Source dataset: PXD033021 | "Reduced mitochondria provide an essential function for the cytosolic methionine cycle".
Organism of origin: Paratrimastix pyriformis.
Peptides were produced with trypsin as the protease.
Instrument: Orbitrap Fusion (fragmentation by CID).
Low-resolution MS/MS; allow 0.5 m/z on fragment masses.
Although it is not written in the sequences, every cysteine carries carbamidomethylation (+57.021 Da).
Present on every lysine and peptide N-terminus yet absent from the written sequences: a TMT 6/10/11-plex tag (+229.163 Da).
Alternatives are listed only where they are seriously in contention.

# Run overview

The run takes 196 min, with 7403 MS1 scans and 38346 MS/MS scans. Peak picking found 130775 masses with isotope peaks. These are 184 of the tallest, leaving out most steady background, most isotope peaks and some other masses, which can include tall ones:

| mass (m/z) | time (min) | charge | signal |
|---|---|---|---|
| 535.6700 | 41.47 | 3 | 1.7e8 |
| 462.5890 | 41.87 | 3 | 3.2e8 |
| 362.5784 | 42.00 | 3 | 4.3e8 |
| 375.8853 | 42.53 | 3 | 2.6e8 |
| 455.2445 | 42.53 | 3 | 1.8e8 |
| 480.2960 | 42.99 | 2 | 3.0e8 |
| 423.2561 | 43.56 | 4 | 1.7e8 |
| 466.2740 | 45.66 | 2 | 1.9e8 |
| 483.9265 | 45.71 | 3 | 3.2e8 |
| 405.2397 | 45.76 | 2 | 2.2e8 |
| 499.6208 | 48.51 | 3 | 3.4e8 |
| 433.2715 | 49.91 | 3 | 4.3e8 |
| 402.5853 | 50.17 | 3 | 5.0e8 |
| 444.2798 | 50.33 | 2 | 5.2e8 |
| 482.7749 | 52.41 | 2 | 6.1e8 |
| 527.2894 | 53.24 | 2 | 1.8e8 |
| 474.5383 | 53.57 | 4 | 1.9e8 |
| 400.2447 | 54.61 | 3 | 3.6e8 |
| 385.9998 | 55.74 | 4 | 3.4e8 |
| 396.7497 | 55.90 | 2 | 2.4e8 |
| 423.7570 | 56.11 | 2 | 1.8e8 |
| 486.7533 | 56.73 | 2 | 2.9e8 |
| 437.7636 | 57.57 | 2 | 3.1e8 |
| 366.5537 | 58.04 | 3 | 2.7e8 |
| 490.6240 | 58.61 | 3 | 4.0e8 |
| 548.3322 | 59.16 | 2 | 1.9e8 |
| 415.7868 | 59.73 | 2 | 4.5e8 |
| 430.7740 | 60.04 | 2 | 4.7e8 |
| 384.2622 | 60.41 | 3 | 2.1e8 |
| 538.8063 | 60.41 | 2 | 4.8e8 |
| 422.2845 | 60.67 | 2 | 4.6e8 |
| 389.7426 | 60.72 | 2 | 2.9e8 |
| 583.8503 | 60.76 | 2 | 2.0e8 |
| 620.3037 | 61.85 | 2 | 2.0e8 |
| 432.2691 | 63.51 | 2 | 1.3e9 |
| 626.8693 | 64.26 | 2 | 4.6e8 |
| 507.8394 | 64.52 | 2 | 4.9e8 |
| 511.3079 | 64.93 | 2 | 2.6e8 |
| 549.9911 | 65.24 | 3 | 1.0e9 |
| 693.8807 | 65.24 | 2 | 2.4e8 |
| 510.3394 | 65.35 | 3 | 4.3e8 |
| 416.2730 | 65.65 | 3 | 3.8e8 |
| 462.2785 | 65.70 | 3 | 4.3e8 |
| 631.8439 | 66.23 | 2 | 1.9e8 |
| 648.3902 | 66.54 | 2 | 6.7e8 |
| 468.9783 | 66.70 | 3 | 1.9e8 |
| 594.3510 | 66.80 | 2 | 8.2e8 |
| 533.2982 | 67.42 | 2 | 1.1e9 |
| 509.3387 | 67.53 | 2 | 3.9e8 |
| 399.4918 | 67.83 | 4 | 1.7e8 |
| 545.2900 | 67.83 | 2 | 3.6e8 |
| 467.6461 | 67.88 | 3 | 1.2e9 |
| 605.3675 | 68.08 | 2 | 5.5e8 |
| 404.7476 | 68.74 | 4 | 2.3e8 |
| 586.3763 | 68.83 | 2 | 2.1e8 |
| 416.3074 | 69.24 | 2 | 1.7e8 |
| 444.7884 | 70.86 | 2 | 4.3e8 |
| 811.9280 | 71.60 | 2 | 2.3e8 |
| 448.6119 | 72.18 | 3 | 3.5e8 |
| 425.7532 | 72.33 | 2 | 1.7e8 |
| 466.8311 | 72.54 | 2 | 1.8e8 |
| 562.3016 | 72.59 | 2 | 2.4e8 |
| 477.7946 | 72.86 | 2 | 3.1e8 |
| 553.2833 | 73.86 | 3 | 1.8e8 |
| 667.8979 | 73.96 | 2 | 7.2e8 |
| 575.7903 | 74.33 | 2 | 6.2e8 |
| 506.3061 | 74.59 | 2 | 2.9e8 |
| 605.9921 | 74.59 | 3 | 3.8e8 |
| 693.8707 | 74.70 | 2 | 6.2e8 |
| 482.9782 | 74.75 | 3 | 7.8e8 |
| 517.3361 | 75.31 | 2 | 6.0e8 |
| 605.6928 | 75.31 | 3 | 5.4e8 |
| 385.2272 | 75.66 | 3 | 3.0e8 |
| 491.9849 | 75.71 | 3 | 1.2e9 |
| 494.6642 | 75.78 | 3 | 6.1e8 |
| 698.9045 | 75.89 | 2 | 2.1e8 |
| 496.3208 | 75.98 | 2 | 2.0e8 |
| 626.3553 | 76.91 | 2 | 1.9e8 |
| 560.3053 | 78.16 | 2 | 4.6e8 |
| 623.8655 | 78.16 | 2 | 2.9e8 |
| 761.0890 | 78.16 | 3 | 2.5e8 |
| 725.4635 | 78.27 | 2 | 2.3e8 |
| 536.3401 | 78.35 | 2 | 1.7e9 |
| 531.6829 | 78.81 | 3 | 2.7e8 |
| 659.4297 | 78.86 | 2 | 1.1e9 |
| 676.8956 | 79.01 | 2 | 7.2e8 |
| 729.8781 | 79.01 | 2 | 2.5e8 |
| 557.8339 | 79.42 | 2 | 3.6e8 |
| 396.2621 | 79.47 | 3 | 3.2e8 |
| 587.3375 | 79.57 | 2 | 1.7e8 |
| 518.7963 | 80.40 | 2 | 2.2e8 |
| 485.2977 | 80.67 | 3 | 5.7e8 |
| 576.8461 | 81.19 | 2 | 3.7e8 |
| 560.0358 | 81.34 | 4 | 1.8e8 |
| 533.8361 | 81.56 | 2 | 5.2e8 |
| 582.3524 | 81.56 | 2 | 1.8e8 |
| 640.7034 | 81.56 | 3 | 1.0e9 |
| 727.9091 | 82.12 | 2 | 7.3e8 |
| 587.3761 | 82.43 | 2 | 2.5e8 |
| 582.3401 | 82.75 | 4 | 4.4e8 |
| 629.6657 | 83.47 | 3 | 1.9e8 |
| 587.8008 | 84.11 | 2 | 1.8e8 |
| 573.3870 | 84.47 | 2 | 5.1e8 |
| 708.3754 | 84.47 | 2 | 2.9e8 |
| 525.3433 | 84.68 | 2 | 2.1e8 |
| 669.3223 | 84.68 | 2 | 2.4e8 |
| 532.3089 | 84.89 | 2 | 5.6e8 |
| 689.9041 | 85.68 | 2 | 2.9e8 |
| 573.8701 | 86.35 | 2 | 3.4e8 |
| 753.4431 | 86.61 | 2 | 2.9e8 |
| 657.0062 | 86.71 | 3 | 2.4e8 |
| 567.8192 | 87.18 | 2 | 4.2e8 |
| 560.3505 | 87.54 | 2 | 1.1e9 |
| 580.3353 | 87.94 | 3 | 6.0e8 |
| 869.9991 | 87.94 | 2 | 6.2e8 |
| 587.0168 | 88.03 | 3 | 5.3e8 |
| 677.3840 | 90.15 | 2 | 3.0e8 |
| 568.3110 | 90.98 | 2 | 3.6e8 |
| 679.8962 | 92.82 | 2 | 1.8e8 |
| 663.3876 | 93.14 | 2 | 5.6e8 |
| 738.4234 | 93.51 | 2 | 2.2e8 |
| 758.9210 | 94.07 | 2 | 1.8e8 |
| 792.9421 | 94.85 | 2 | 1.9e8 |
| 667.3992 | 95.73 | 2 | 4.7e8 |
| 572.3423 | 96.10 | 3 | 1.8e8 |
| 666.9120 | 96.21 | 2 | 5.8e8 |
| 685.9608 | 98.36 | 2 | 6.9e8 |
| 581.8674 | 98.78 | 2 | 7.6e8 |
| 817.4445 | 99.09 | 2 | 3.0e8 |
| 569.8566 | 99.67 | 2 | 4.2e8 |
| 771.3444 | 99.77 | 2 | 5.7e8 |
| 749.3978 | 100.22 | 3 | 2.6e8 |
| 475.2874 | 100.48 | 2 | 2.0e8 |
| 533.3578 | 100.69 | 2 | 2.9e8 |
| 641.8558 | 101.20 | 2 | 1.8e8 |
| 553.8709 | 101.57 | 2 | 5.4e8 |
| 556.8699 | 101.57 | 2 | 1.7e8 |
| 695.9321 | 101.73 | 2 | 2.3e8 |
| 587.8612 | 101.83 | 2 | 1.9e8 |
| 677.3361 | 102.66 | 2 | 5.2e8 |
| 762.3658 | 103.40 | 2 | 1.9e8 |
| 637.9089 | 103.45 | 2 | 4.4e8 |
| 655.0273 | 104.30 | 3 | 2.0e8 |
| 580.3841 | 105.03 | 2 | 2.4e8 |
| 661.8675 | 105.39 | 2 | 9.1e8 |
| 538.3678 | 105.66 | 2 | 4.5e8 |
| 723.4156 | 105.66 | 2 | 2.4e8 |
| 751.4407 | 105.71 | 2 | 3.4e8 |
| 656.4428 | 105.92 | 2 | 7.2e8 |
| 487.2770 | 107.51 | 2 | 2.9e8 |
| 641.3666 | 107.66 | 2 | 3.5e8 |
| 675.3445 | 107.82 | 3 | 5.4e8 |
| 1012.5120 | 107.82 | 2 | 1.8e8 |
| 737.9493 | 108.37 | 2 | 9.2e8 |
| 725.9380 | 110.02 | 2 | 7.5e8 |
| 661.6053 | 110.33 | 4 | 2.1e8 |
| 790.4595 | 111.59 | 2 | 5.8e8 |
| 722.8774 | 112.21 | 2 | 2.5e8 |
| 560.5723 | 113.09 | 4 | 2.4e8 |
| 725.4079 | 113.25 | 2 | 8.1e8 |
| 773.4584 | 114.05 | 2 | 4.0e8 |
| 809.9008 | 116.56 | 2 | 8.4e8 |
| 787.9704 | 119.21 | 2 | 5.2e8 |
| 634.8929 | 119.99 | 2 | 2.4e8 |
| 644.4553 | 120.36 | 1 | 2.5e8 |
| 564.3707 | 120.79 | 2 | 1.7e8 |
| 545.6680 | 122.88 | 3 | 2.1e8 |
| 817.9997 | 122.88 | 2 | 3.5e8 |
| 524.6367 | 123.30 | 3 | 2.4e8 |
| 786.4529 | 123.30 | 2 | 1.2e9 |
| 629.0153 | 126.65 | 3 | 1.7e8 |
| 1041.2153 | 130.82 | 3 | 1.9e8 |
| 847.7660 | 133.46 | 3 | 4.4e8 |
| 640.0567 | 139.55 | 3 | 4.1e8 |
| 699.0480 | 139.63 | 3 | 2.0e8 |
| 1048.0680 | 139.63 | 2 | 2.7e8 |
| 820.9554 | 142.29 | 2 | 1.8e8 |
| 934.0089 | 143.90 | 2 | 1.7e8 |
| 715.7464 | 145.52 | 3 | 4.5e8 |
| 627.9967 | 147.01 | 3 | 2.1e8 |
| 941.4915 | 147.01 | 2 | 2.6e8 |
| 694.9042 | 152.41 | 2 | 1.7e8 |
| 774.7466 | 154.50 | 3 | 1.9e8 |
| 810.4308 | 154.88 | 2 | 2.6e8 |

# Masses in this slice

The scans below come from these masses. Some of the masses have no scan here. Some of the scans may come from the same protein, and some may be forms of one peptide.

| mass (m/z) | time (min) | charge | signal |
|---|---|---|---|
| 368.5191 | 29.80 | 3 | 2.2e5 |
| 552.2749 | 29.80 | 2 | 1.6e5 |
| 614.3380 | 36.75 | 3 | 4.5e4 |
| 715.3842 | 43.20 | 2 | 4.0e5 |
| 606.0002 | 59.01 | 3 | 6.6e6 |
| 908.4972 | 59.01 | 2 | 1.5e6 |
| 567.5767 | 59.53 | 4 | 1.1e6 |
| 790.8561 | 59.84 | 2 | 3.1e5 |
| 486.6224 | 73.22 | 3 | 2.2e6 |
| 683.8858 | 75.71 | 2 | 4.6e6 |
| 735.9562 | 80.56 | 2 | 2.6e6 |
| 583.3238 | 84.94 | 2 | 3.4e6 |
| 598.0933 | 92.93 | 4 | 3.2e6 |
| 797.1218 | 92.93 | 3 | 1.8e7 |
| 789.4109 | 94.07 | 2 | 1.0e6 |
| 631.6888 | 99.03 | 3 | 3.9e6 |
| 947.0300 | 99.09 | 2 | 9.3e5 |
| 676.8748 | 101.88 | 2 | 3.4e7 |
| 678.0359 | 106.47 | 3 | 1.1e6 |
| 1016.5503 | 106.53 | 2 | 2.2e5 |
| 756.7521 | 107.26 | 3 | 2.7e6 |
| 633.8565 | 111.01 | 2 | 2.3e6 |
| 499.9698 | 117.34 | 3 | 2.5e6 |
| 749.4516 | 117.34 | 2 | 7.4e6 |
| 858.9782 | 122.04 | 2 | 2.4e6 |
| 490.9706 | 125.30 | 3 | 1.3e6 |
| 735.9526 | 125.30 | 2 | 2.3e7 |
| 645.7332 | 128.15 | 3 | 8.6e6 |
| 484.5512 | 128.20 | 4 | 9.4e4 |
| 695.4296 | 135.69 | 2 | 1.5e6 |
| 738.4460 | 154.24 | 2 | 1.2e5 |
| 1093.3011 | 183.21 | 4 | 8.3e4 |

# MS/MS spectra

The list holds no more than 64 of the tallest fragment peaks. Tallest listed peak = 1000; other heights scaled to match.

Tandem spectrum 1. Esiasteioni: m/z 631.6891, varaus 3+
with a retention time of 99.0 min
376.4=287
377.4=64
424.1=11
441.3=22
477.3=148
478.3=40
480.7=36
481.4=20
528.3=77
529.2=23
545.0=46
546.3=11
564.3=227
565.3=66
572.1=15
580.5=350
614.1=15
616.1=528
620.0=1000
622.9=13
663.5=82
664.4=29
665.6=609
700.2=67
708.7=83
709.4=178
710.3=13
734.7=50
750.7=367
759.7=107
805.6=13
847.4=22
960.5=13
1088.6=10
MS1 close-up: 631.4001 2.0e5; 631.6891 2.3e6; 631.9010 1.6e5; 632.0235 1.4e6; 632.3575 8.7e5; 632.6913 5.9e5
Best match: QMTQELQAAVSTK
Match probability: 0.99
Protein: ZZ-type domain-containing protein (PAPYR_6904, A0ABQ8UJT9)
Peak labels:
m/z 665.6: b10^2+
m/z 616.1: b9^2+
m/z 750.7: b12-H2O^2+
m/z 580.5: b8^2+
m/z 376.4: y1
m/z 564.3: y3
m/z 709.4: b11^2+
m/z 477.3: y2
m/z 759.7: b12^2+ or y12-H2O^2+
m/z 663.5: y4
m/z 565.3: y3 isotope
m/z 377.4: y1 isotope
m/z 545.0: b7^2+
m/z 478.3: y2 isotope
m/z 480.7: b6^2+
m/z 664.4: y4 isotope
m/z 847.4: b5
m/z 805.6: y6
m/z 960.5: b6
m/z 1088.6: b7

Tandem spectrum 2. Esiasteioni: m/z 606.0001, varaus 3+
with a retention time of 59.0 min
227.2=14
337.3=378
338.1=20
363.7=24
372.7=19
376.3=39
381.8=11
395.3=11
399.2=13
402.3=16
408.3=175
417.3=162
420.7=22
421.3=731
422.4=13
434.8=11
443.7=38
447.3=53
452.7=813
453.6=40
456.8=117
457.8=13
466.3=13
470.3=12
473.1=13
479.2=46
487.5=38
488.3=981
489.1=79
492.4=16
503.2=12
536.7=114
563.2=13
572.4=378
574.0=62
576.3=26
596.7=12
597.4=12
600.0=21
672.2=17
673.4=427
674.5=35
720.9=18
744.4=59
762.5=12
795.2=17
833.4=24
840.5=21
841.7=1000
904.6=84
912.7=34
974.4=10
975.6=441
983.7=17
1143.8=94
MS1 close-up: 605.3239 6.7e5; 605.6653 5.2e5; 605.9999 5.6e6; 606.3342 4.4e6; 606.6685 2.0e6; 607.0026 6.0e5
Best match: SGEASTAAAPAPEAK
Match probability: 0.99
Protein: Eukaryotic translation initiation factor 2 subunit alpha (PAPYR_1925, A0ABQ8UTP2)
Peak labels:
m/z 841.7: y6
m/z 488.3: b9^2+
m/z 452.7: b8^2+
m/z 421.3: y6^2+
m/z 975.6: b9
m/z 673.4: y4
m/z 337.3: y4^2+
m/z 572.4: b11^2+
m/z 408.3: b7-H2O^2+
m/z 417.3: b7^2+
m/z 456.8: y7^2+
m/z 536.7: b10^2+
m/z 1143.8: b11
m/z 904.6: b8
m/z 447.3: y2
m/z 376.3: y1
m/z 674.5: y4 isotope
m/z 912.7: y7
m/z 576.3: y3
m/z 833.4: b7

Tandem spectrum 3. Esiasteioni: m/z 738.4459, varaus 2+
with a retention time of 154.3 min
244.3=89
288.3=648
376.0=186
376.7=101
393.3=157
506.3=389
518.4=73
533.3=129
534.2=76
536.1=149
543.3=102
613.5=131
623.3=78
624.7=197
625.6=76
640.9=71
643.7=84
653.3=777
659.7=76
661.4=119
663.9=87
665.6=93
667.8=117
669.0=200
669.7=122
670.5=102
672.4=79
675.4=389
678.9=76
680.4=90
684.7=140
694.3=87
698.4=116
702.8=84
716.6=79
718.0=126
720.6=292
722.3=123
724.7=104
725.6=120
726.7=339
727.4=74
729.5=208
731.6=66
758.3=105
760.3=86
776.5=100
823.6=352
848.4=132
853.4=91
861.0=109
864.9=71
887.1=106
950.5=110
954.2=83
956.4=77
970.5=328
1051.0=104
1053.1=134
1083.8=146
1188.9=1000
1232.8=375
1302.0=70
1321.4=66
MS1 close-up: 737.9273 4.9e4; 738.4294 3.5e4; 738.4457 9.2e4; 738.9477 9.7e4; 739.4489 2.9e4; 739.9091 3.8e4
Best match: YLFPPLIDLR
Match probability: 0.98
Protein: ZZ-type domain-containing protein (PAPYR_6904, A0ABQ8UJT9)
Peak labels:
m/z 1188.9: b8
m/z 653.3: b3
m/z 288.3: y2
m/z 506.3: b2
m/z 823.6: y7
m/z 726.7: y6
m/z 970.5: y8
m/z 729.5: parent-H2O^2+
m/z 393.3: b1
m/z 1083.8: y9
m/z 1302.0: b9

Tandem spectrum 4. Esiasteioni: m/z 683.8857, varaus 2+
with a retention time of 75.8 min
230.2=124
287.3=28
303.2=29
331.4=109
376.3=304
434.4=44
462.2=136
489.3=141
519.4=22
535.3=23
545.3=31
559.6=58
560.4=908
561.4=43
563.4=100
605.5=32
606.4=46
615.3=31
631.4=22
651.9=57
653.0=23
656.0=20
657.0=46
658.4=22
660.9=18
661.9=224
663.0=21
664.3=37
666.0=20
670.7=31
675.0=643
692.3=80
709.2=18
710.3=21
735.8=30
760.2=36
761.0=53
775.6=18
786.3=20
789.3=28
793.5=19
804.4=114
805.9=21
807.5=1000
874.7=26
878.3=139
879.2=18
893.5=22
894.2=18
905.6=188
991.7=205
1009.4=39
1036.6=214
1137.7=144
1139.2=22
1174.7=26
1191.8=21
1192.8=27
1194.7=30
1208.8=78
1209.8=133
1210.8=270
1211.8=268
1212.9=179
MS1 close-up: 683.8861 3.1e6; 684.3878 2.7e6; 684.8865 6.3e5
Best match: TMTEDALK
Match probability: 0.99
Protein: RNA-binding protein BRN1 (PAPYR_1690, A0ABQ8UYZ0)
Peak labels:
m/z 807.5: b5
m/z 560.4: y3
m/z 675.0: parent-H2O^2+
m/z 376.3: y1
m/z 1036.6: y7
m/z 991.7: b7
m/z 905.6: y6
m/z 489.3: y2
m/z 878.3: b6
m/z 462.2: b2
m/z 804.4: y5
m/z 331.4: b1
m/z 563.4: b3
m/z 692.3: b4
m/z 434.4: a2
m/z 561.4: y3 isotope
m/z 545.3: b3-H2O
m/z 303.2: a1
m/z 789.3: b5-H2O
m/z 535.3: a3
m/z 658.4: y4-NH3
m/z 879.2: b6 isotope

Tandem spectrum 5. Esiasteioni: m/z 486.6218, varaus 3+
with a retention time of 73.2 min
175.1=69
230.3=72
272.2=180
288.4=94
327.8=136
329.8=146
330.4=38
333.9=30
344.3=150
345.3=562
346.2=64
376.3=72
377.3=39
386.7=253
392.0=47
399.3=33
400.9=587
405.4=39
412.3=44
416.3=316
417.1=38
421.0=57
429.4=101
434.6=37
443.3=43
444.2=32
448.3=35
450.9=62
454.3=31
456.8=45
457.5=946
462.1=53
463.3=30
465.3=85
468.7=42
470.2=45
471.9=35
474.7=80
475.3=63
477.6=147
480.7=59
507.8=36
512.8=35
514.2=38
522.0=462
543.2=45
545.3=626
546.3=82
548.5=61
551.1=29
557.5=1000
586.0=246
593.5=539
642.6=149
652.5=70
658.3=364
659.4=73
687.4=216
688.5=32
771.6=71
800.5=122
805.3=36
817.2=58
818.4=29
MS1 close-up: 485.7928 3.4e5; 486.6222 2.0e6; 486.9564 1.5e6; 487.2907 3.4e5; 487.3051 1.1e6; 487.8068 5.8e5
Best match: GGGRTEIGRGIR
Match probability: 0.98
Protein: Uncharacterized protein (PAPYR_3283, A0ABQ8USC7)
Peak labels:
m/z 557.5: b9^2+ or b4
m/z 400.9: y7^2+
m/z 345.3: y3
m/z 658.3: b5
m/z 586.0: b10^2+
m/z 344.3: b2
m/z 642.6: b11^2+
m/z 329.8: b5^2+
m/z 800.5: y7
m/z 288.4: y2
m/z 659.4: b5 isotope
m/z 175.1: y1

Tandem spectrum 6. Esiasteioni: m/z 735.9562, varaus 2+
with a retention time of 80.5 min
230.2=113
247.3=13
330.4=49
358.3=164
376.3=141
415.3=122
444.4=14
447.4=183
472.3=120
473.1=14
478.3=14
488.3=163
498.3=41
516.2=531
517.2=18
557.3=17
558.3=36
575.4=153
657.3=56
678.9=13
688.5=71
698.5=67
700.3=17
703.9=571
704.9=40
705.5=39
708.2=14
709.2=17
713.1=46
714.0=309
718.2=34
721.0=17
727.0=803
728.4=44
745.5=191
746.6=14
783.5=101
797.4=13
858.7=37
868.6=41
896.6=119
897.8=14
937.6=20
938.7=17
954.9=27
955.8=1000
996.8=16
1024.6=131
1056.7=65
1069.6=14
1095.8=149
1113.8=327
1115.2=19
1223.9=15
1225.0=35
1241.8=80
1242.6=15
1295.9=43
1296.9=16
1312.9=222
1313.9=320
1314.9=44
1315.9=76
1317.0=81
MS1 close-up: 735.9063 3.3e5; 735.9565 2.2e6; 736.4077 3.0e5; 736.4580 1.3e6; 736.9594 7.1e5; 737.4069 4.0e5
Best match: QGTPLGLQAK
Match probability: 0.99
Protein: Adenylate kinase 2 (PAPYR_5183, A0ABQ8UI60)
Peak labels:
m/z 955.8: y7
m/z 727.0: parent-H2O^2+
m/z 516.2: b3
m/z 1113.8: y9
m/z 745.5: y5
m/z 447.4: y2
m/z 358.3: b1
m/z 488.3: a3
m/z 575.4: y3
m/z 1095.8: b9
m/z 376.3: y1
m/z 1024.6: b8
m/z 415.3: b2
m/z 896.6: b7
m/z 783.5: b6
m/z 688.5: y4
m/z 698.5: a5
m/z 1056.7: y8
m/z 330.4: a1
m/z 868.6: a7
m/z 498.3: b3-H2O
m/z 858.7: y6
m/z 517.2: b3 isotope
m/z 746.6: y5 isotope

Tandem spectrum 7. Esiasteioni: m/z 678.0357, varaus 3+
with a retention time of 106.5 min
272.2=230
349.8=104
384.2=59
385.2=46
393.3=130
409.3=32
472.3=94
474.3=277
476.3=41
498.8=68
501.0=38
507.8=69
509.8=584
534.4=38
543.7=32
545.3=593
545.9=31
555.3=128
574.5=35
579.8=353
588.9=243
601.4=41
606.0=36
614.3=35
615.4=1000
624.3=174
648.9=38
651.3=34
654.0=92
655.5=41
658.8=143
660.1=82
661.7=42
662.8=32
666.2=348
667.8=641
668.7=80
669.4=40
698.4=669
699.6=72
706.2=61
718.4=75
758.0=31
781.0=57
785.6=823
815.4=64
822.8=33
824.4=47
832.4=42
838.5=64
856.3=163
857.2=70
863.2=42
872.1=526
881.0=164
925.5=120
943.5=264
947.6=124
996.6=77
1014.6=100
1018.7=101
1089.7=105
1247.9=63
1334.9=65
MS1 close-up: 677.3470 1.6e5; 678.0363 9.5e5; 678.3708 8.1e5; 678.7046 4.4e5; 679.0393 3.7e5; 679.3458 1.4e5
Best match: VIIYNDAASASPESLPR
Match probability: 0.99
Protein: ZZ-type domain-containing protein (PAPYR_6904, A0ABQ8UJT9)
Peak labels:
m/z 615.4: b10-H2O^2+
m/z 785.6: y7
m/z 698.4: y6
m/z 667.8: b11^2+
m/z 545.3: b8^2+
m/z 509.8: b7^2+
m/z 872.1: b15-H2O^2+
m/z 579.8: b9-H2O^2+
m/z 474.3: b6^2+
m/z 943.5: y9
m/z 588.9: b9^2+
m/z 272.2: y2
m/z 624.3: b10^2+
m/z 881.0: b15^2+
m/z 658.8: b11-H2O^2+
m/z 393.3: y7^2+
m/z 555.3: b3
m/z 947.6: b6
m/z 925.5: y9-H2O
m/z 1089.7: b8
m/z 349.8: y6^2+
m/z 1018.7: b7
m/z 1014.6: y10
m/z 472.3: y4 or y9^2+
m/z 996.6: y10-H2O
m/z 718.4: b4
m/z 699.6: y6 isotope
m/z 507.8: y10^2+
m/z 498.8: y10-H2O^2+
m/z 1334.9: b11
m/z 838.5: y8-H2O
m/z 1247.9: b10
m/z 781.0: b13^2+
m/z 824.4: b14^2+
m/z 601.4: y5
m/z 534.4: y11-H2O^2+
m/z 648.9: y13-H2O^2+

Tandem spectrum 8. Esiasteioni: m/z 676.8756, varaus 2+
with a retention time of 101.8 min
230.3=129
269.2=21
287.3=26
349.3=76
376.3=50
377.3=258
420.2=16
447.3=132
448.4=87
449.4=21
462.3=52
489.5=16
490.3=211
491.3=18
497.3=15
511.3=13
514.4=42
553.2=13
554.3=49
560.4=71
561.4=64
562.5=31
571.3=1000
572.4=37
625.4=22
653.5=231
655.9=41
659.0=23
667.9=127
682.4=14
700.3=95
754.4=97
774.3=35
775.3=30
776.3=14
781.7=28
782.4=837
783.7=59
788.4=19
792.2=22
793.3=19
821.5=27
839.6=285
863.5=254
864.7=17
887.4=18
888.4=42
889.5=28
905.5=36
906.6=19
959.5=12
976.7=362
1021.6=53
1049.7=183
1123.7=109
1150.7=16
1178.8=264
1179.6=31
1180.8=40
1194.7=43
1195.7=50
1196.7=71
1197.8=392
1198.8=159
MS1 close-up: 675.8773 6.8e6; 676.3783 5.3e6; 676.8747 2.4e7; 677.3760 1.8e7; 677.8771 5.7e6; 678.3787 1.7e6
Best match: FLYEGPIER
Match probability: 0.99
Protein: ZZ-type domain-containing protein (PAPYR_6904, A0ABQ8UJT9)
Peak labels:
m/z 571.3: y5
m/z 782.4: b4
m/z 976.7: y8
m/z 839.6: b5
m/z 1178.8: b8
m/z 377.3: b1
m/z 863.5: y7
m/z 653.5: b3
m/z 490.3: b2
m/z 1049.7: b7
m/z 667.9: parent-H2O^2+
m/z 754.4: a4
m/z 700.3: y6
m/z 349.3: a1
m/z 1021.6: a7
m/z 462.3: a2
m/z 554.3: y5-NH3
m/z 514.4: y4
m/z 572.4: y5 isotope
m/z 1179.6: b8 isotope
m/z 821.5: b5-H2O
m/z 287.3: y2-NH3
m/z 625.4: a3
m/z 491.3: b2 isotope
m/z 682.4: y6-H2O

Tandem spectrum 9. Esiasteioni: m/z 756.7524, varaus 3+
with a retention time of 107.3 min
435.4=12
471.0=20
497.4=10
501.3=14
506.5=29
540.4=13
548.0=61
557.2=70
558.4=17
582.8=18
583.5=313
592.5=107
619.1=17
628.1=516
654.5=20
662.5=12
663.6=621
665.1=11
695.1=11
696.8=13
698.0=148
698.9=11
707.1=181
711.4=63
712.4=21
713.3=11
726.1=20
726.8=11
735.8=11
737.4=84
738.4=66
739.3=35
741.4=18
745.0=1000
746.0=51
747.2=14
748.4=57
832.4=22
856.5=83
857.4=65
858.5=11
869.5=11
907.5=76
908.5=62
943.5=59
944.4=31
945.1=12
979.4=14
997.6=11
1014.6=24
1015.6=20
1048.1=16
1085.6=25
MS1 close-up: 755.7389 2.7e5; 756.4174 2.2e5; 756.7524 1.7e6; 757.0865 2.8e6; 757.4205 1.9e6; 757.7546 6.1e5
Best match: AEAPSALAATAAASTPTPTLAR
Match probability: 0.90
Protein: rRNA-processing protein FYV7 (PAPYR_10340, A0ABQ8UAB2)
Peak labels:
m/z 663.6: b13^2+
m/z 628.1: b12^2+
m/z 583.5: b11-H2O^2+
m/z 707.1: b14^2+
m/z 698.0: b14-H2O^2+
m/z 592.5: b11^2+
m/z 737.4: y7-H2O
m/z 856.5: y8 or b17^2+
m/z 943.5: y9
m/z 944.4: y9 isotope
m/z 1085.6: y11
m/z 1014.6: y10

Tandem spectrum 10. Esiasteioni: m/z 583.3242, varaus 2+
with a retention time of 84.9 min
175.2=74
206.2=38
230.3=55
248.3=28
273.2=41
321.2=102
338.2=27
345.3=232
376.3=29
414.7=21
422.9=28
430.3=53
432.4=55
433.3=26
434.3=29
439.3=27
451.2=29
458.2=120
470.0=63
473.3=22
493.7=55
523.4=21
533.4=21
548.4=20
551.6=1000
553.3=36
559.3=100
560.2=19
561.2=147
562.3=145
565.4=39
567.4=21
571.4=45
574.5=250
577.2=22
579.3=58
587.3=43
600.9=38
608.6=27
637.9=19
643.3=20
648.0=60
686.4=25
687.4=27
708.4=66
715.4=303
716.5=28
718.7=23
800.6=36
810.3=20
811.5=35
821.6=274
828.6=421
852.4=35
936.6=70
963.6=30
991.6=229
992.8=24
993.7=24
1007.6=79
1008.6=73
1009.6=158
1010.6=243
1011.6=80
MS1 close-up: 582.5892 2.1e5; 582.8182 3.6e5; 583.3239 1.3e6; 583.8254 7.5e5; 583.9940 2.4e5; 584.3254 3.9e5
Best match: DLEQLYR
Match probability: 0.99
Protein: Eukaryotic translation initiation factor 2 subunit alpha (PAPYR_1925, A0ABQ8UTP2)
Peak labels:
m/z 828.6: b5
m/z 715.4: b4
m/z 821.6: y6
m/z 574.5: parent-H2O^2+
m/z 345.3: b1
m/z 991.6: b6
m/z 458.2: b2
m/z 321.2: y2-NH3
m/z 559.3: a3
m/z 175.2: y1
m/z 708.4: y5
m/z 430.3: a2
m/z 587.3: b3
m/z 800.6: a5
m/z 811.5: b5-NH3
m/z 963.6: a6
m/z 434.3: y3-NH3
m/z 451.2: y3
m/z 716.5: b4 isotope
m/z 687.4: a4
m/z 338.2: y2

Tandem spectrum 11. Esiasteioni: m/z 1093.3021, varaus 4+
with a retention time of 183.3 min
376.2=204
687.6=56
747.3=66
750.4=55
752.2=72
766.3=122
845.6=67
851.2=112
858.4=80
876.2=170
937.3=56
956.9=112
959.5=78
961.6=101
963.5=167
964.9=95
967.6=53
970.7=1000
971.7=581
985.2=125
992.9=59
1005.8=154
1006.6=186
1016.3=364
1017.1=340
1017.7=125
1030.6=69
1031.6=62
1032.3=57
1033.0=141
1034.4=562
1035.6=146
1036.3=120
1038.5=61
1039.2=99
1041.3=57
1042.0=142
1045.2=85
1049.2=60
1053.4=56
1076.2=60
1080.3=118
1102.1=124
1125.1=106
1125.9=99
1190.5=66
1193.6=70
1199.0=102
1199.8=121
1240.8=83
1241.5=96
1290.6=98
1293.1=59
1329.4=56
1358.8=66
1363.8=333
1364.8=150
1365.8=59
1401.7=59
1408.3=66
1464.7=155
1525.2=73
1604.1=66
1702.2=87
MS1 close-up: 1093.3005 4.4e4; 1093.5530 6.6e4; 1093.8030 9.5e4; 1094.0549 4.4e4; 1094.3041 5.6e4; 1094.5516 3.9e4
Best match: none found

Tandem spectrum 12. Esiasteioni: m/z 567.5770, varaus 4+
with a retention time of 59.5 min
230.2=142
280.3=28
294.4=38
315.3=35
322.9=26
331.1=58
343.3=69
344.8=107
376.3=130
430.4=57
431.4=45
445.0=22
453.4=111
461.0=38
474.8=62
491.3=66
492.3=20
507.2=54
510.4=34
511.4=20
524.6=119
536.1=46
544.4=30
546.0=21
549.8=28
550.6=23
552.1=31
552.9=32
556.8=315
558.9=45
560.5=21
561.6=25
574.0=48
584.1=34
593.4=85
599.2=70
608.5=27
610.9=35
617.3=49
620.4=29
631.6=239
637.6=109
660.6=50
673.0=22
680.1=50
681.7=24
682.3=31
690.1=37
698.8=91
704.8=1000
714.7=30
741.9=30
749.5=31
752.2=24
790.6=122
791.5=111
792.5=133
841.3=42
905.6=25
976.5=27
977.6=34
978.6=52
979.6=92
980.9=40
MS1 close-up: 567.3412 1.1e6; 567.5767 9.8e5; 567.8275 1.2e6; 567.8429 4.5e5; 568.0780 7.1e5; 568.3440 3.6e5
Best match: KTPYVVSEREEDK
Match probability: 0.99
Protein: Eukaryotic translation initiation factor 2 subunit alpha (PAPYR_1925, A0ABQ8UTP2)
Peak labels:
m/z 631.6: b12^3+
m/z 376.3: y1
m/z 790.6: y11^2+
m/z 524.6: b5^2+
m/z 453.4: y5^2+
m/z 344.8: b2^2+
m/z 593.4: b11^3+
m/z 491.3: y2
m/z 610.9: y8^2+
m/z 749.5: y4
m/z 741.9: y10^2+
m/z 620.4: y3
m/z 905.6: y5
m/z 492.3: y2 isotope

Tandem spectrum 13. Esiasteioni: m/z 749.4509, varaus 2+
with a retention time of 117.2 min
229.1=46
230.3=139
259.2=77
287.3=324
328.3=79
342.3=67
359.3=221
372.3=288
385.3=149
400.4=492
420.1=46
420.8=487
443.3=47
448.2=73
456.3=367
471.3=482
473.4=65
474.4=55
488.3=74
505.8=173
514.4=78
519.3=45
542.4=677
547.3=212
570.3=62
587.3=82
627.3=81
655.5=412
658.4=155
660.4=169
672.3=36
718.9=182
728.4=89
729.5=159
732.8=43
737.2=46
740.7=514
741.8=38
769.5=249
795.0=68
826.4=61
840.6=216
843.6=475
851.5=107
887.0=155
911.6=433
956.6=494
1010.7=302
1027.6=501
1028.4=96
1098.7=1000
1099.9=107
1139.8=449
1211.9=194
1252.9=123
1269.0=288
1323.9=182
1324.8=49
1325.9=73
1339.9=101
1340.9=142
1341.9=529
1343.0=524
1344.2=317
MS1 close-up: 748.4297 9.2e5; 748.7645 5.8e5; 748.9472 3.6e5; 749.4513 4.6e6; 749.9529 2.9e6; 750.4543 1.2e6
Best match: GIAAINAAVELAR
Match probability: 0.99
Protein: Eukaryotic translation initiation factor 2 subunit alpha (PAPYR_1925, A0ABQ8UTP2)
Peak labels:
m/z 1098.7: y11
m/z 542.4: b4
m/z 740.7: parent-H2O^2+
m/z 1027.6: y10
m/z 956.6: y9
m/z 400.4: b2
m/z 471.3: b3
m/z 843.6: y8
m/z 1139.8: b10
m/z 911.6: b8
m/z 655.5: b5
m/z 287.3: b1
m/z 1010.7: b9
m/z 372.3: a2
m/z 769.5: b6
m/z 359.3: y3
m/z 840.6: b7
m/z 1211.9: y12
m/z 1323.9: b12
m/z 729.5: y7
m/z 658.4: y6
m/z 1252.9: b11
m/z 1099.9: y11 isotope
m/z 587.3: y5
m/z 259.2: a1
m/z 488.3: y4
m/z 342.3: y3-NH3
m/z 570.3: y5-NH3
m/z 826.4: y8-NH3
m/z 1324.8: b12 isotope
m/z 443.3: a3
m/z 229.1: y2-NH3

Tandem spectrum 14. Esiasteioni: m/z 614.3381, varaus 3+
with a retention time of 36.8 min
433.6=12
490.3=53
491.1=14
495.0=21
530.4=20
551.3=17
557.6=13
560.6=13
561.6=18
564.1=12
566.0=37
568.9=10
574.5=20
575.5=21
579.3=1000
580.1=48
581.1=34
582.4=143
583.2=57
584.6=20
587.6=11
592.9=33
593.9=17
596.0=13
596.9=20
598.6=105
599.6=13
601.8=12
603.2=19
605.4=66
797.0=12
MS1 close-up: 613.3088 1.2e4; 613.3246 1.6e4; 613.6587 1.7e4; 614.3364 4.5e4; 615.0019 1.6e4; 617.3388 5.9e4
Best match: not identified

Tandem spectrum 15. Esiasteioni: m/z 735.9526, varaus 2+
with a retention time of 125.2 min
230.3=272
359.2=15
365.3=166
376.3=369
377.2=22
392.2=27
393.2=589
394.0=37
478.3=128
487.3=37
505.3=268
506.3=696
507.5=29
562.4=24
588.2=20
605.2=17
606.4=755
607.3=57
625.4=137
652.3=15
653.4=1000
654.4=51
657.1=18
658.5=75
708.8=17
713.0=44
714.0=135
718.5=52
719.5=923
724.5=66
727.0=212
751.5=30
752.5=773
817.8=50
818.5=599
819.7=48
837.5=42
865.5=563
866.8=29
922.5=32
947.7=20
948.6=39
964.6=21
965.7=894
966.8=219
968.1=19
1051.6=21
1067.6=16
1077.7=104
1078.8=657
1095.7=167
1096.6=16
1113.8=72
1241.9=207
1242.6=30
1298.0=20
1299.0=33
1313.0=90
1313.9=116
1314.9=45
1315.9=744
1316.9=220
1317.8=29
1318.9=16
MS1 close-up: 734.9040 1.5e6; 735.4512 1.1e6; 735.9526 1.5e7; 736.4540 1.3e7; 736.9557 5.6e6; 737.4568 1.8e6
Best match: YLFVITEK
Match probability: 0.99
Protein: ZZ-type domain-containing protein (PAPYR_6904, A0ABQ8UJT9)
Peak labels:
m/z 653.4: b3
m/z 719.5: y4
m/z 965.7: y6
m/z 752.5: b4
m/z 606.4: y3
m/z 506.3: b2
m/z 1078.8: y7
m/z 818.5: y5
m/z 393.2: b1
m/z 865.5: b5
m/z 376.3: y1
m/z 505.3: y2
m/z 966.8: y6 isotope
m/z 727.0: parent-H2O^2+
m/z 1095.7: b7
m/z 365.3: a1
m/z 625.4: a3
m/z 478.3: a2
m/z 1077.7: b7-H2O
m/z 724.5: a4
m/z 607.3: y3 isotope
m/z 654.4: b3 isotope
m/z 819.7: y5 isotope
m/z 837.5: a5
m/z 487.3: y2-H2O
m/z 507.5: b2 isotope
m/z 377.2: y1 isotope
m/z 947.7: y6-H2O
m/z 1096.6: b7 isotope

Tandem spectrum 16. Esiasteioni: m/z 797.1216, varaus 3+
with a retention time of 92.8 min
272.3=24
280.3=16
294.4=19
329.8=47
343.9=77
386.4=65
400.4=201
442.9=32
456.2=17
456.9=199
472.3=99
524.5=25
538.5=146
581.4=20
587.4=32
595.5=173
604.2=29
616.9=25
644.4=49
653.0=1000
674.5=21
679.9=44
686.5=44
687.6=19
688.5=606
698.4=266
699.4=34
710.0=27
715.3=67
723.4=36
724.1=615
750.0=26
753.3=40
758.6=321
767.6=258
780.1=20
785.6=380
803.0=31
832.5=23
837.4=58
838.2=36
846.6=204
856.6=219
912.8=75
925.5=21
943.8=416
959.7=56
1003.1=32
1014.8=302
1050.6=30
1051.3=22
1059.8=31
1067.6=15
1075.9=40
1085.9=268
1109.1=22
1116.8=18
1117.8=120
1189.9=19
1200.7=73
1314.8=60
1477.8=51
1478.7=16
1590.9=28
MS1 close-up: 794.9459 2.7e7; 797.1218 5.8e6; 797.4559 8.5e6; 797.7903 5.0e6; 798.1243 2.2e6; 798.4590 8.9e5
Compared with scan 7, the neutral mass is about 357.26 Da heavier. Shared peaks include scan 7's y2, y6, y7, y9 and y10. Moved by the same mass, divided by the ion's charge: that scan's b3 to 912.8 (b4 here), b4 to 1075.9 (b5 here), b6^2+ to 653.0 (b7^2+ here), b7^2+ to 688.5 (b8^2+ here), b8^2+ to 724.1 (b9^2+ here).
Best match: KVIIYNDAASASPESLPR
Match probability: 0.99
Protein: ZZ-type domain-containing protein (PAPYR_6904, A0ABQ8UJT9)
Peak labels:
m/z 653.0: b7^2+
m/z 724.1: b9^2+
m/z 688.5: b8^2+
m/z 943.8: y9
m/z 785.6: y7
m/z 758.6: b10-H2O^2+
m/z 1014.8: y10
m/z 1085.9: y11
m/z 698.4: y6
m/z 767.6: b10^2+ or y7-H2O
m/z 856.6: y8
m/z 846.6: b12^2+
m/z 400.4: b3^2+
m/z 456.9: b4^2+
m/z 595.5: b6^2+
m/z 538.5: b5^2+
m/z 472.3: y4 or y9^2+
m/z 343.9: b2^2+
m/z 912.8: b4
m/z 1200.7: y12
m/z 1314.8: y13
m/z 959.7: b14^2+
m/z 1477.8: y14
m/z 686.5: b2
m/z 1075.9: b5
m/z 699.4: y6 isotope
m/z 587.4: b1
m/z 1003.1: b15^2+
m/z 1059.8: b16^2+
m/z 1590.9: y15
m/z 272.3: y2
m/z 1189.9: b6
m/z 687.6: b2 isotope
m/z 1478.7: y14 isotope

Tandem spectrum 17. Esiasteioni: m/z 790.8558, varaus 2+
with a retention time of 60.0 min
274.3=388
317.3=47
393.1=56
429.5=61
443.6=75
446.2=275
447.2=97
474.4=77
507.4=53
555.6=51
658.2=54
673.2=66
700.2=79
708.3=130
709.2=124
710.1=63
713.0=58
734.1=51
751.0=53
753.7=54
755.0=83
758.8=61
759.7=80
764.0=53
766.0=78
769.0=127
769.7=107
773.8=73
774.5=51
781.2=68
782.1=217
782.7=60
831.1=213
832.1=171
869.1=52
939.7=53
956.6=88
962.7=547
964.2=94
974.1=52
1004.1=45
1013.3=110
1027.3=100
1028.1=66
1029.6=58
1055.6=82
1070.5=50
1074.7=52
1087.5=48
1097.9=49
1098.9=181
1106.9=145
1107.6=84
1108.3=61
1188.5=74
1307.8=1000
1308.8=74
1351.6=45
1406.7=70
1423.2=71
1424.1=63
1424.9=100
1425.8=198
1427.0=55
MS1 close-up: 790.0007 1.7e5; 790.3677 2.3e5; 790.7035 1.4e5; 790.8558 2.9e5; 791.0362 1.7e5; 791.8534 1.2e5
Best match: YTCQSCYDVR
Match probability: 0.99
Protein: ZZ-type domain-containing protein (PAPYR_6904, A0ABQ8UJT9)
Peak labels:
m/z 1307.8: b8
m/z 274.3: y2
m/z 782.1: parent-H2O^2+
m/z 1188.5: y9
m/z 1308.8: b8 isotope
m/z 1406.7: b9
m/z 1029.6: b6
m/z 1070.5: y8-NH3
m/z 1087.5: y8

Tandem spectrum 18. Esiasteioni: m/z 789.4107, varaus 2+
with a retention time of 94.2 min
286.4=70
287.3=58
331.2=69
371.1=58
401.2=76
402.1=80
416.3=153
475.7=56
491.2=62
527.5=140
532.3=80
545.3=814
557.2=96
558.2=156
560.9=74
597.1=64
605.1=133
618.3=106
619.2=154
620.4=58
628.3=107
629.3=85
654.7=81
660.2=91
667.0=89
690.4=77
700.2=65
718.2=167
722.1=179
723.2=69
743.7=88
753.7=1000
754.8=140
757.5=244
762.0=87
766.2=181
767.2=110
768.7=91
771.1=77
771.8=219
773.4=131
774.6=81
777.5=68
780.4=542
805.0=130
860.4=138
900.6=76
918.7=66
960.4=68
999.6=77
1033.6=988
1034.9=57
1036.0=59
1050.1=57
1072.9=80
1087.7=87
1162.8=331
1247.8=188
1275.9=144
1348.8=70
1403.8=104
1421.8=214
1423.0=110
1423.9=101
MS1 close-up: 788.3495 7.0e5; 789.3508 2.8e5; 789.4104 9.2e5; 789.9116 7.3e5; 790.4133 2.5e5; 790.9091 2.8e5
Best match: TCGGLSLDEIGAR
Match probability: 0.99
Protein: RNA ligase (PAPYR_5071, A0ABQ8UNE4)
Peak labels:
m/z 1033.6: b8
m/z 545.3: y5
m/z 780.4: parent-H2O^2+
m/z 1162.8: b9
m/z 1247.8: y12
m/z 718.2: b5
m/z 416.3: y4
m/z 860.4: y8
m/z 605.1: b4
m/z 773.4: y7
m/z 1403.8: b12
m/z 660.2: y6
m/z 1087.7: y11
m/z 774.6: y7 isotope
m/z 690.4: a5
m/z 900.6: b7-H2O
m/z 331.2: b1
m/z 777.5: a6
m/z 918.7: b7
m/z 700.2: b5-H2O
m/z 491.2: b2

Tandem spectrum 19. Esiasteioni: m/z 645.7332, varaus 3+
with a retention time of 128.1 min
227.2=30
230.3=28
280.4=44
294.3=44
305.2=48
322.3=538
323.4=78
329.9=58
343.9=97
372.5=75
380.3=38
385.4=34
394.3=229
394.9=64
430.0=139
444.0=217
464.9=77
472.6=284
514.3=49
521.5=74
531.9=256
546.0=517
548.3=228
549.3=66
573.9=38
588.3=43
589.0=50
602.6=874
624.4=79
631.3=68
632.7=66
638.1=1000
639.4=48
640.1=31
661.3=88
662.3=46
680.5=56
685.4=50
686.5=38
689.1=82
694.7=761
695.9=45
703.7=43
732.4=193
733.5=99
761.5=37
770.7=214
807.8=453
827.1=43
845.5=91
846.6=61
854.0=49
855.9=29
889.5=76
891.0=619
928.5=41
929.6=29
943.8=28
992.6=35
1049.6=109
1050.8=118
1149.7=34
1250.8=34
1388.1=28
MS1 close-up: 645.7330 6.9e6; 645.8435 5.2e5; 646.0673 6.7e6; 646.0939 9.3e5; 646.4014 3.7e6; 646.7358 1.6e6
Best match: KVTVGFLALPEFR
Match probability: 0.99
Protein: ZZ-type domain-containing protein (PAPYR_6904, A0ABQ8UJT9)
Peak labels:
m/z 638.1: b8^2+
m/z 602.6: b7^2+
m/z 694.7: b9^2+
m/z 322.3: y2
m/z 546.0: b6^2+
m/z 807.8: b11^2+
m/z 472.6: b5^2+
m/z 394.3: b3^2+
m/z 548.3: y4
m/z 444.0: b4^2+
m/z 770.7: b3-NH3
m/z 732.4: y6
m/z 1049.6: y9
m/z 733.5: y6 isotope
m/z 343.9: b2^2+
m/z 845.5: y7
m/z 661.3: y5
m/z 549.3: y4 isotope
m/z 846.6: y7 isotope
m/z 305.2: y2-NH3
m/z 662.3: y5 isotope
m/z 294.3: b1^2+
m/z 992.6: y8
m/z 1388.1: b9

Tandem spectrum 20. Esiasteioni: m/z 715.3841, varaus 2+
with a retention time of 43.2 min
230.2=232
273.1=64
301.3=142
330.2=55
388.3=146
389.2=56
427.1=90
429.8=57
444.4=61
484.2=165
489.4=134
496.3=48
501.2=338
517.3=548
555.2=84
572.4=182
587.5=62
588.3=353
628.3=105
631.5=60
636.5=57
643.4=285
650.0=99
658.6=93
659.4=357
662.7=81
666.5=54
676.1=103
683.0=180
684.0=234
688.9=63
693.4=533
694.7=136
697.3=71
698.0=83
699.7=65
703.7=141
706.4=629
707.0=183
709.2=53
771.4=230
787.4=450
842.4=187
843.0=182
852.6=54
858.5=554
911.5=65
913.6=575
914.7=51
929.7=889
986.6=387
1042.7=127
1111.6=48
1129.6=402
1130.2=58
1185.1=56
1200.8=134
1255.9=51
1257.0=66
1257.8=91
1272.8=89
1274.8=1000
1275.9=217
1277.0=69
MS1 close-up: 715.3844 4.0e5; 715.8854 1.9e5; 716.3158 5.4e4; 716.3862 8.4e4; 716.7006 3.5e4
Best match: ASEAAQAAGPTAR
Match probability: 0.99
Protein: ZZ-type domain-containing protein (PAPYR_6904, A0ABQ8UJT9)
Peak labels:
m/z 929.7: b8
m/z 706.4: parent-H2O^2+
m/z 913.6: y10
m/z 858.5: b7
m/z 517.3: b3
m/z 787.4: b6
m/z 1129.6: y12
m/z 986.6: b9
m/z 659.4: b5
m/z 588.3: b4
m/z 501.2: y5
m/z 643.4: y7
m/z 771.4: y8
m/z 842.4: y9
m/z 572.4: y6
m/z 388.3: b2
m/z 301.3: b1
m/z 489.4: a3
m/z 1042.7: y11
m/z 911.5: b8-H2O
m/z 444.4: y4
m/z 631.5: a5
m/z 330.2: y3-NH3
m/z 914.7: y10 isotope
m/z 1255.9: b12
m/z 1111.6: y12-H2O

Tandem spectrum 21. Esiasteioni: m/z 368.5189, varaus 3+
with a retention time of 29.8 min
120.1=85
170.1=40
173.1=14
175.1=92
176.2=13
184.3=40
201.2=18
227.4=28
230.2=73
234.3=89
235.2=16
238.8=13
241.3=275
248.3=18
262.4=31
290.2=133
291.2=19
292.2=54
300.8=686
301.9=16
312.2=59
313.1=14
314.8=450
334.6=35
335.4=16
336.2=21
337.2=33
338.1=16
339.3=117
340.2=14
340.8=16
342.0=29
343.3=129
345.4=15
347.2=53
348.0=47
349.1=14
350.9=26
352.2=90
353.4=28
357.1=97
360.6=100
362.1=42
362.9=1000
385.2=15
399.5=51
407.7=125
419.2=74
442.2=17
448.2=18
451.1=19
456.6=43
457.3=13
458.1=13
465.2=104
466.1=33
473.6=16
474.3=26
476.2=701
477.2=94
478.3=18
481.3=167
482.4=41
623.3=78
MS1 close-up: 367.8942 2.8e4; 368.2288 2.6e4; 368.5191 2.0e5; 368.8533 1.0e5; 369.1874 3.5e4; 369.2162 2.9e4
Best match: HNFGEDR
Match probability: 0.99
Protein: RNA ligase (PAPYR_5071, A0ABQ8UNE4)
Peak labels:
m/z 362.9: parent-H2O^3+
m/z 476.2: y4
m/z 314.8: b3^2+
m/z 241.3: b2^2+
m/z 481.3: b2
m/z 290.2: y2
m/z 343.3: b4^2+
m/z 407.7: b5^2+
m/z 339.3: a1
m/z 465.2: b6^2+
m/z 477.2: y4 isotope
m/z 175.1: y1
m/z 120.1: imm(F)
m/z 623.3: y5
m/z 419.2: y3
m/z 312.2: y5^2+
m/z 482.4: b2 isotope
m/z 184.3: b1^2+

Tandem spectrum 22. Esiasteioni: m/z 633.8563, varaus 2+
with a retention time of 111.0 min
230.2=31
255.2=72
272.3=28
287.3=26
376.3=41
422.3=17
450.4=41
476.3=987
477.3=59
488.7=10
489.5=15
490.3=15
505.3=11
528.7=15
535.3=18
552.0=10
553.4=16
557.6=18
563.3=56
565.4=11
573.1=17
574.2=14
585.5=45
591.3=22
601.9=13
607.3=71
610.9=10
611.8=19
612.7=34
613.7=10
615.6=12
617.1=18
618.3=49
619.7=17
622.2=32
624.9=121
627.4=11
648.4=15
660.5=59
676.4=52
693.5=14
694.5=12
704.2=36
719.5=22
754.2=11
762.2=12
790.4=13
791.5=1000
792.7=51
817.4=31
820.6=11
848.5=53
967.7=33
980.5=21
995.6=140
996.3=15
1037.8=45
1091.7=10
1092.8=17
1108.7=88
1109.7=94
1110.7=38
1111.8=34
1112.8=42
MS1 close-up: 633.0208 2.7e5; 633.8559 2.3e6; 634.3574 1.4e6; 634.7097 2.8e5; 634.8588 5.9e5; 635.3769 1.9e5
Best match: GYLLDGFPR
Match probability: 0.99
Protein: Adenylate kinase 2 (PAPYR_5183, A0ABQ8UI60)
Peak labels:
m/z 791.5: b5
m/z 476.3: y4
m/z 995.6: b7
m/z 624.9: parent-H2O^2+
m/z 255.2: y2-NH3
m/z 477.3: y4 isotope
m/z 563.3: b3
m/z 848.5: b6
m/z 676.4: b4
m/z 450.4: b2
m/z 817.4: y7
m/z 272.3: y2
m/z 591.3: y5
m/z 980.5: y8

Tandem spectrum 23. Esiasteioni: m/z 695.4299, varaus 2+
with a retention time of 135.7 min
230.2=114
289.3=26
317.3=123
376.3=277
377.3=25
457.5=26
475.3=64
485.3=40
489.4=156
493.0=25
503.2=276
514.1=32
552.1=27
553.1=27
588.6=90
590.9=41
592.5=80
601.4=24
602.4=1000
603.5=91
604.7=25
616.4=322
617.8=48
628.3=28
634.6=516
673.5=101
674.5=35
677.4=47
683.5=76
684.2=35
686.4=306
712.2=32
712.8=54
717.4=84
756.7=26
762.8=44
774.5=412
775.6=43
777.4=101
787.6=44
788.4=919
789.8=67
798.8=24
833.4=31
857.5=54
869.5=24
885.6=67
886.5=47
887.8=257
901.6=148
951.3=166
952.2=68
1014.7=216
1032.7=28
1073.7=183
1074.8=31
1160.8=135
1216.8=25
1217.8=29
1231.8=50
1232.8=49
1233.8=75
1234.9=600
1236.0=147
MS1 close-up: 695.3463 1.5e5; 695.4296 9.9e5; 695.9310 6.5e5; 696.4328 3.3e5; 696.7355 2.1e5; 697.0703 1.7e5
Best match: SWLGDLLK
Match probability: 0.99
Protein: ZZ-type domain-containing protein (PAPYR_6904, A0ABQ8UJT9)
Peak labels:
m/z 602.4: y3
m/z 788.4: b5
m/z 774.5: y5
m/z 616.4: b3
m/z 686.4: parent-H2O^2+
m/z 376.3: y1
m/z 503.2: b2
m/z 887.8: y6
m/z 1014.7: b7
m/z 1073.7: y7
m/z 489.4: y2
m/z 901.6: b6
m/z 317.3: b1
m/z 673.5: b4
m/z 603.5: y3 isotope
m/z 717.4: y4
m/z 475.3: a2
m/z 775.6: y5 isotope
m/z 485.3: b2-H2O
m/z 674.5: b4 isotope
m/z 1074.8: y7 isotope
m/z 289.3: a1
m/z 377.3: y1 isotope

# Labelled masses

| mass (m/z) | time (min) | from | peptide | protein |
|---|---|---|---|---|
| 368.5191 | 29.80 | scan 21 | HNFGEDR | RNA ligase (A0ABQ8UNE4) |
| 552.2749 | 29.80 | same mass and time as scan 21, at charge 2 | HNFGEDR | RNA ligase (A0ABQ8UNE4) |
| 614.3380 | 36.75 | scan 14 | unlabelled | - |
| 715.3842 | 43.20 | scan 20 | ASEAAQAAGPTAR | ZZ-type domain-containing protein (A0ABQ8UJT9) |
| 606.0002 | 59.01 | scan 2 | SGEASTAAAPAPEAK | Eukaryotic translation initiation factor 2 subunit alpha (A0ABQ8UTP2) |
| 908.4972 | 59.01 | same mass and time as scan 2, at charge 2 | SGEASTAAAPAPEAK | Eukaryotic translation initiation factor 2 subunit alpha (A0ABQ8UTP2) |
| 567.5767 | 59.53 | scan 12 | KTPYVVSEREEDK | Eukaryotic translation initiation factor 2 subunit alpha (A0ABQ8UTP2) |
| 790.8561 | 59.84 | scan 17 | YTCQSCYDVR | ZZ-type domain-containing protein (A0ABQ8UJT9) |
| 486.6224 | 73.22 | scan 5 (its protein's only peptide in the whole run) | GGGRTEIGRGIR | Uncharacterized protein (A0ABQ8USC7) (rests on one peptide) |
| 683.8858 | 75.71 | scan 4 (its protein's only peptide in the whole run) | TMTEDALK | RNA-binding protein BRN1 (A0ABQ8UYZ0) (rests on one peptide) |
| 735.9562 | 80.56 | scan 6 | QGTPLGLQAK | Adenylate kinase 2 (A0ABQ8UI60) |
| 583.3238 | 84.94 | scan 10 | DLEQLYR | Eukaryotic translation initiation factor 2 subunit alpha (A0ABQ8UTP2) |
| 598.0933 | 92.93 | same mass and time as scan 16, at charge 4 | KVIIYNDAASASPESLPR | ZZ-type domain-containing protein (A0ABQ8UJT9) |
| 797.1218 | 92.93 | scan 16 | KVIIYNDAASASPESLPR | ZZ-type domain-containing protein (A0ABQ8UJT9) |
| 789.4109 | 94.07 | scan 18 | TCGGLSLDEIGAR | RNA ligase (A0ABQ8UNE4) |
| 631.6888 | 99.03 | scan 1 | QMTQELQAAVSTK | ZZ-type domain-containing protein (A0ABQ8UJT9) |
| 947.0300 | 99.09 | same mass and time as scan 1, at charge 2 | QMTQELQAAVSTK | ZZ-type domain-containing protein (A0ABQ8UJT9) |
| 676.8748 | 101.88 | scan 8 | FLYEGPIER | ZZ-type domain-containing protein (A0ABQ8UJT9) |
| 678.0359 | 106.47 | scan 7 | VIIYNDAASASPESLPR | ZZ-type domain-containing protein (A0ABQ8UJT9) |
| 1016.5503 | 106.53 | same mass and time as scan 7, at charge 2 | VIIYNDAASASPESLPR | ZZ-type domain-containing protein (A0ABQ8UJT9) |
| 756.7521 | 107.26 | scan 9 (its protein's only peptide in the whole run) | AEAPSALAATAAASTPTPTLAR | rRNA-processing protein FYV7 (A0ABQ8UAB2) (rests on one peptide) |
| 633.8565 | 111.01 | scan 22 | GYLLDGFPR | Adenylate kinase 2 (A0ABQ8UI60) |
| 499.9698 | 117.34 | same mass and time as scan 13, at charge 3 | GIAAINAAVELAR | Eukaryotic translation initiation factor 2 subunit alpha (A0ABQ8UTP2) |
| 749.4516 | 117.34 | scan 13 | GIAAINAAVELAR | Eukaryotic translation initiation factor 2 subunit alpha (A0ABQ8UTP2) |
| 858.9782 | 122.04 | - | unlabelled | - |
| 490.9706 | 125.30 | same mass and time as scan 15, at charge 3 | YLFVITEK | ZZ-type domain-containing protein (A0ABQ8UJT9) |
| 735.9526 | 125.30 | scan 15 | YLFVITEK | ZZ-type domain-containing protein (A0ABQ8UJT9) |
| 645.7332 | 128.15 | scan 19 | KVTVGFLALPEFR | ZZ-type domain-containing protein (A0ABQ8UJT9) |
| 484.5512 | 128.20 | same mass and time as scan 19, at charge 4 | KVTVGFLALPEFR | ZZ-type domain-containing protein (A0ABQ8UJT9) |
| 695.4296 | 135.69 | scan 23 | SWLGDLLK | ZZ-type domain-containing protein (A0ABQ8UJT9) |
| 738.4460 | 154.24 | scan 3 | YLFPPLIDLR | ZZ-type domain-containing protein (A0ABQ8UJT9) |
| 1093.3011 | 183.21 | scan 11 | unlabelled | - |

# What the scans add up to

- Scans 1, 3, 7, 8, 15, 16, 17, 19, 20 and 23: 10 peptides of ZZ-type domain-containing protein (PAPYR_6904, A0ABQ8UJT9). These scans cover residues 73-85, 190-197, 258-267, 292-299, 323-331, 342-359, 525-537, 540-552 and 678-687 of its 727 residues.
- Scans 2, 10, 12 and 13: 4 peptides of Eukaryotic translation initiation factor 2 subunit alpha (PAPYR_1925, A0ABQ8UTP2). These scans cover residues 123-129, 241-253, 267-279 and 326-340 of its 348 residues.
- Scans 6 and 22: 2 peptides of Adenylate kinase 2 (PAPYR_5183, A0ABQ8UI60). These scans cover residues 64-73 and 104-112 of its 405 residues.
- Scans 18 and 21: 2 peptides of RNA ligase (PAPYR_5071, A0ABQ8UNE4). These scans cover residues 103-109 and 124-136 of its 688 residues.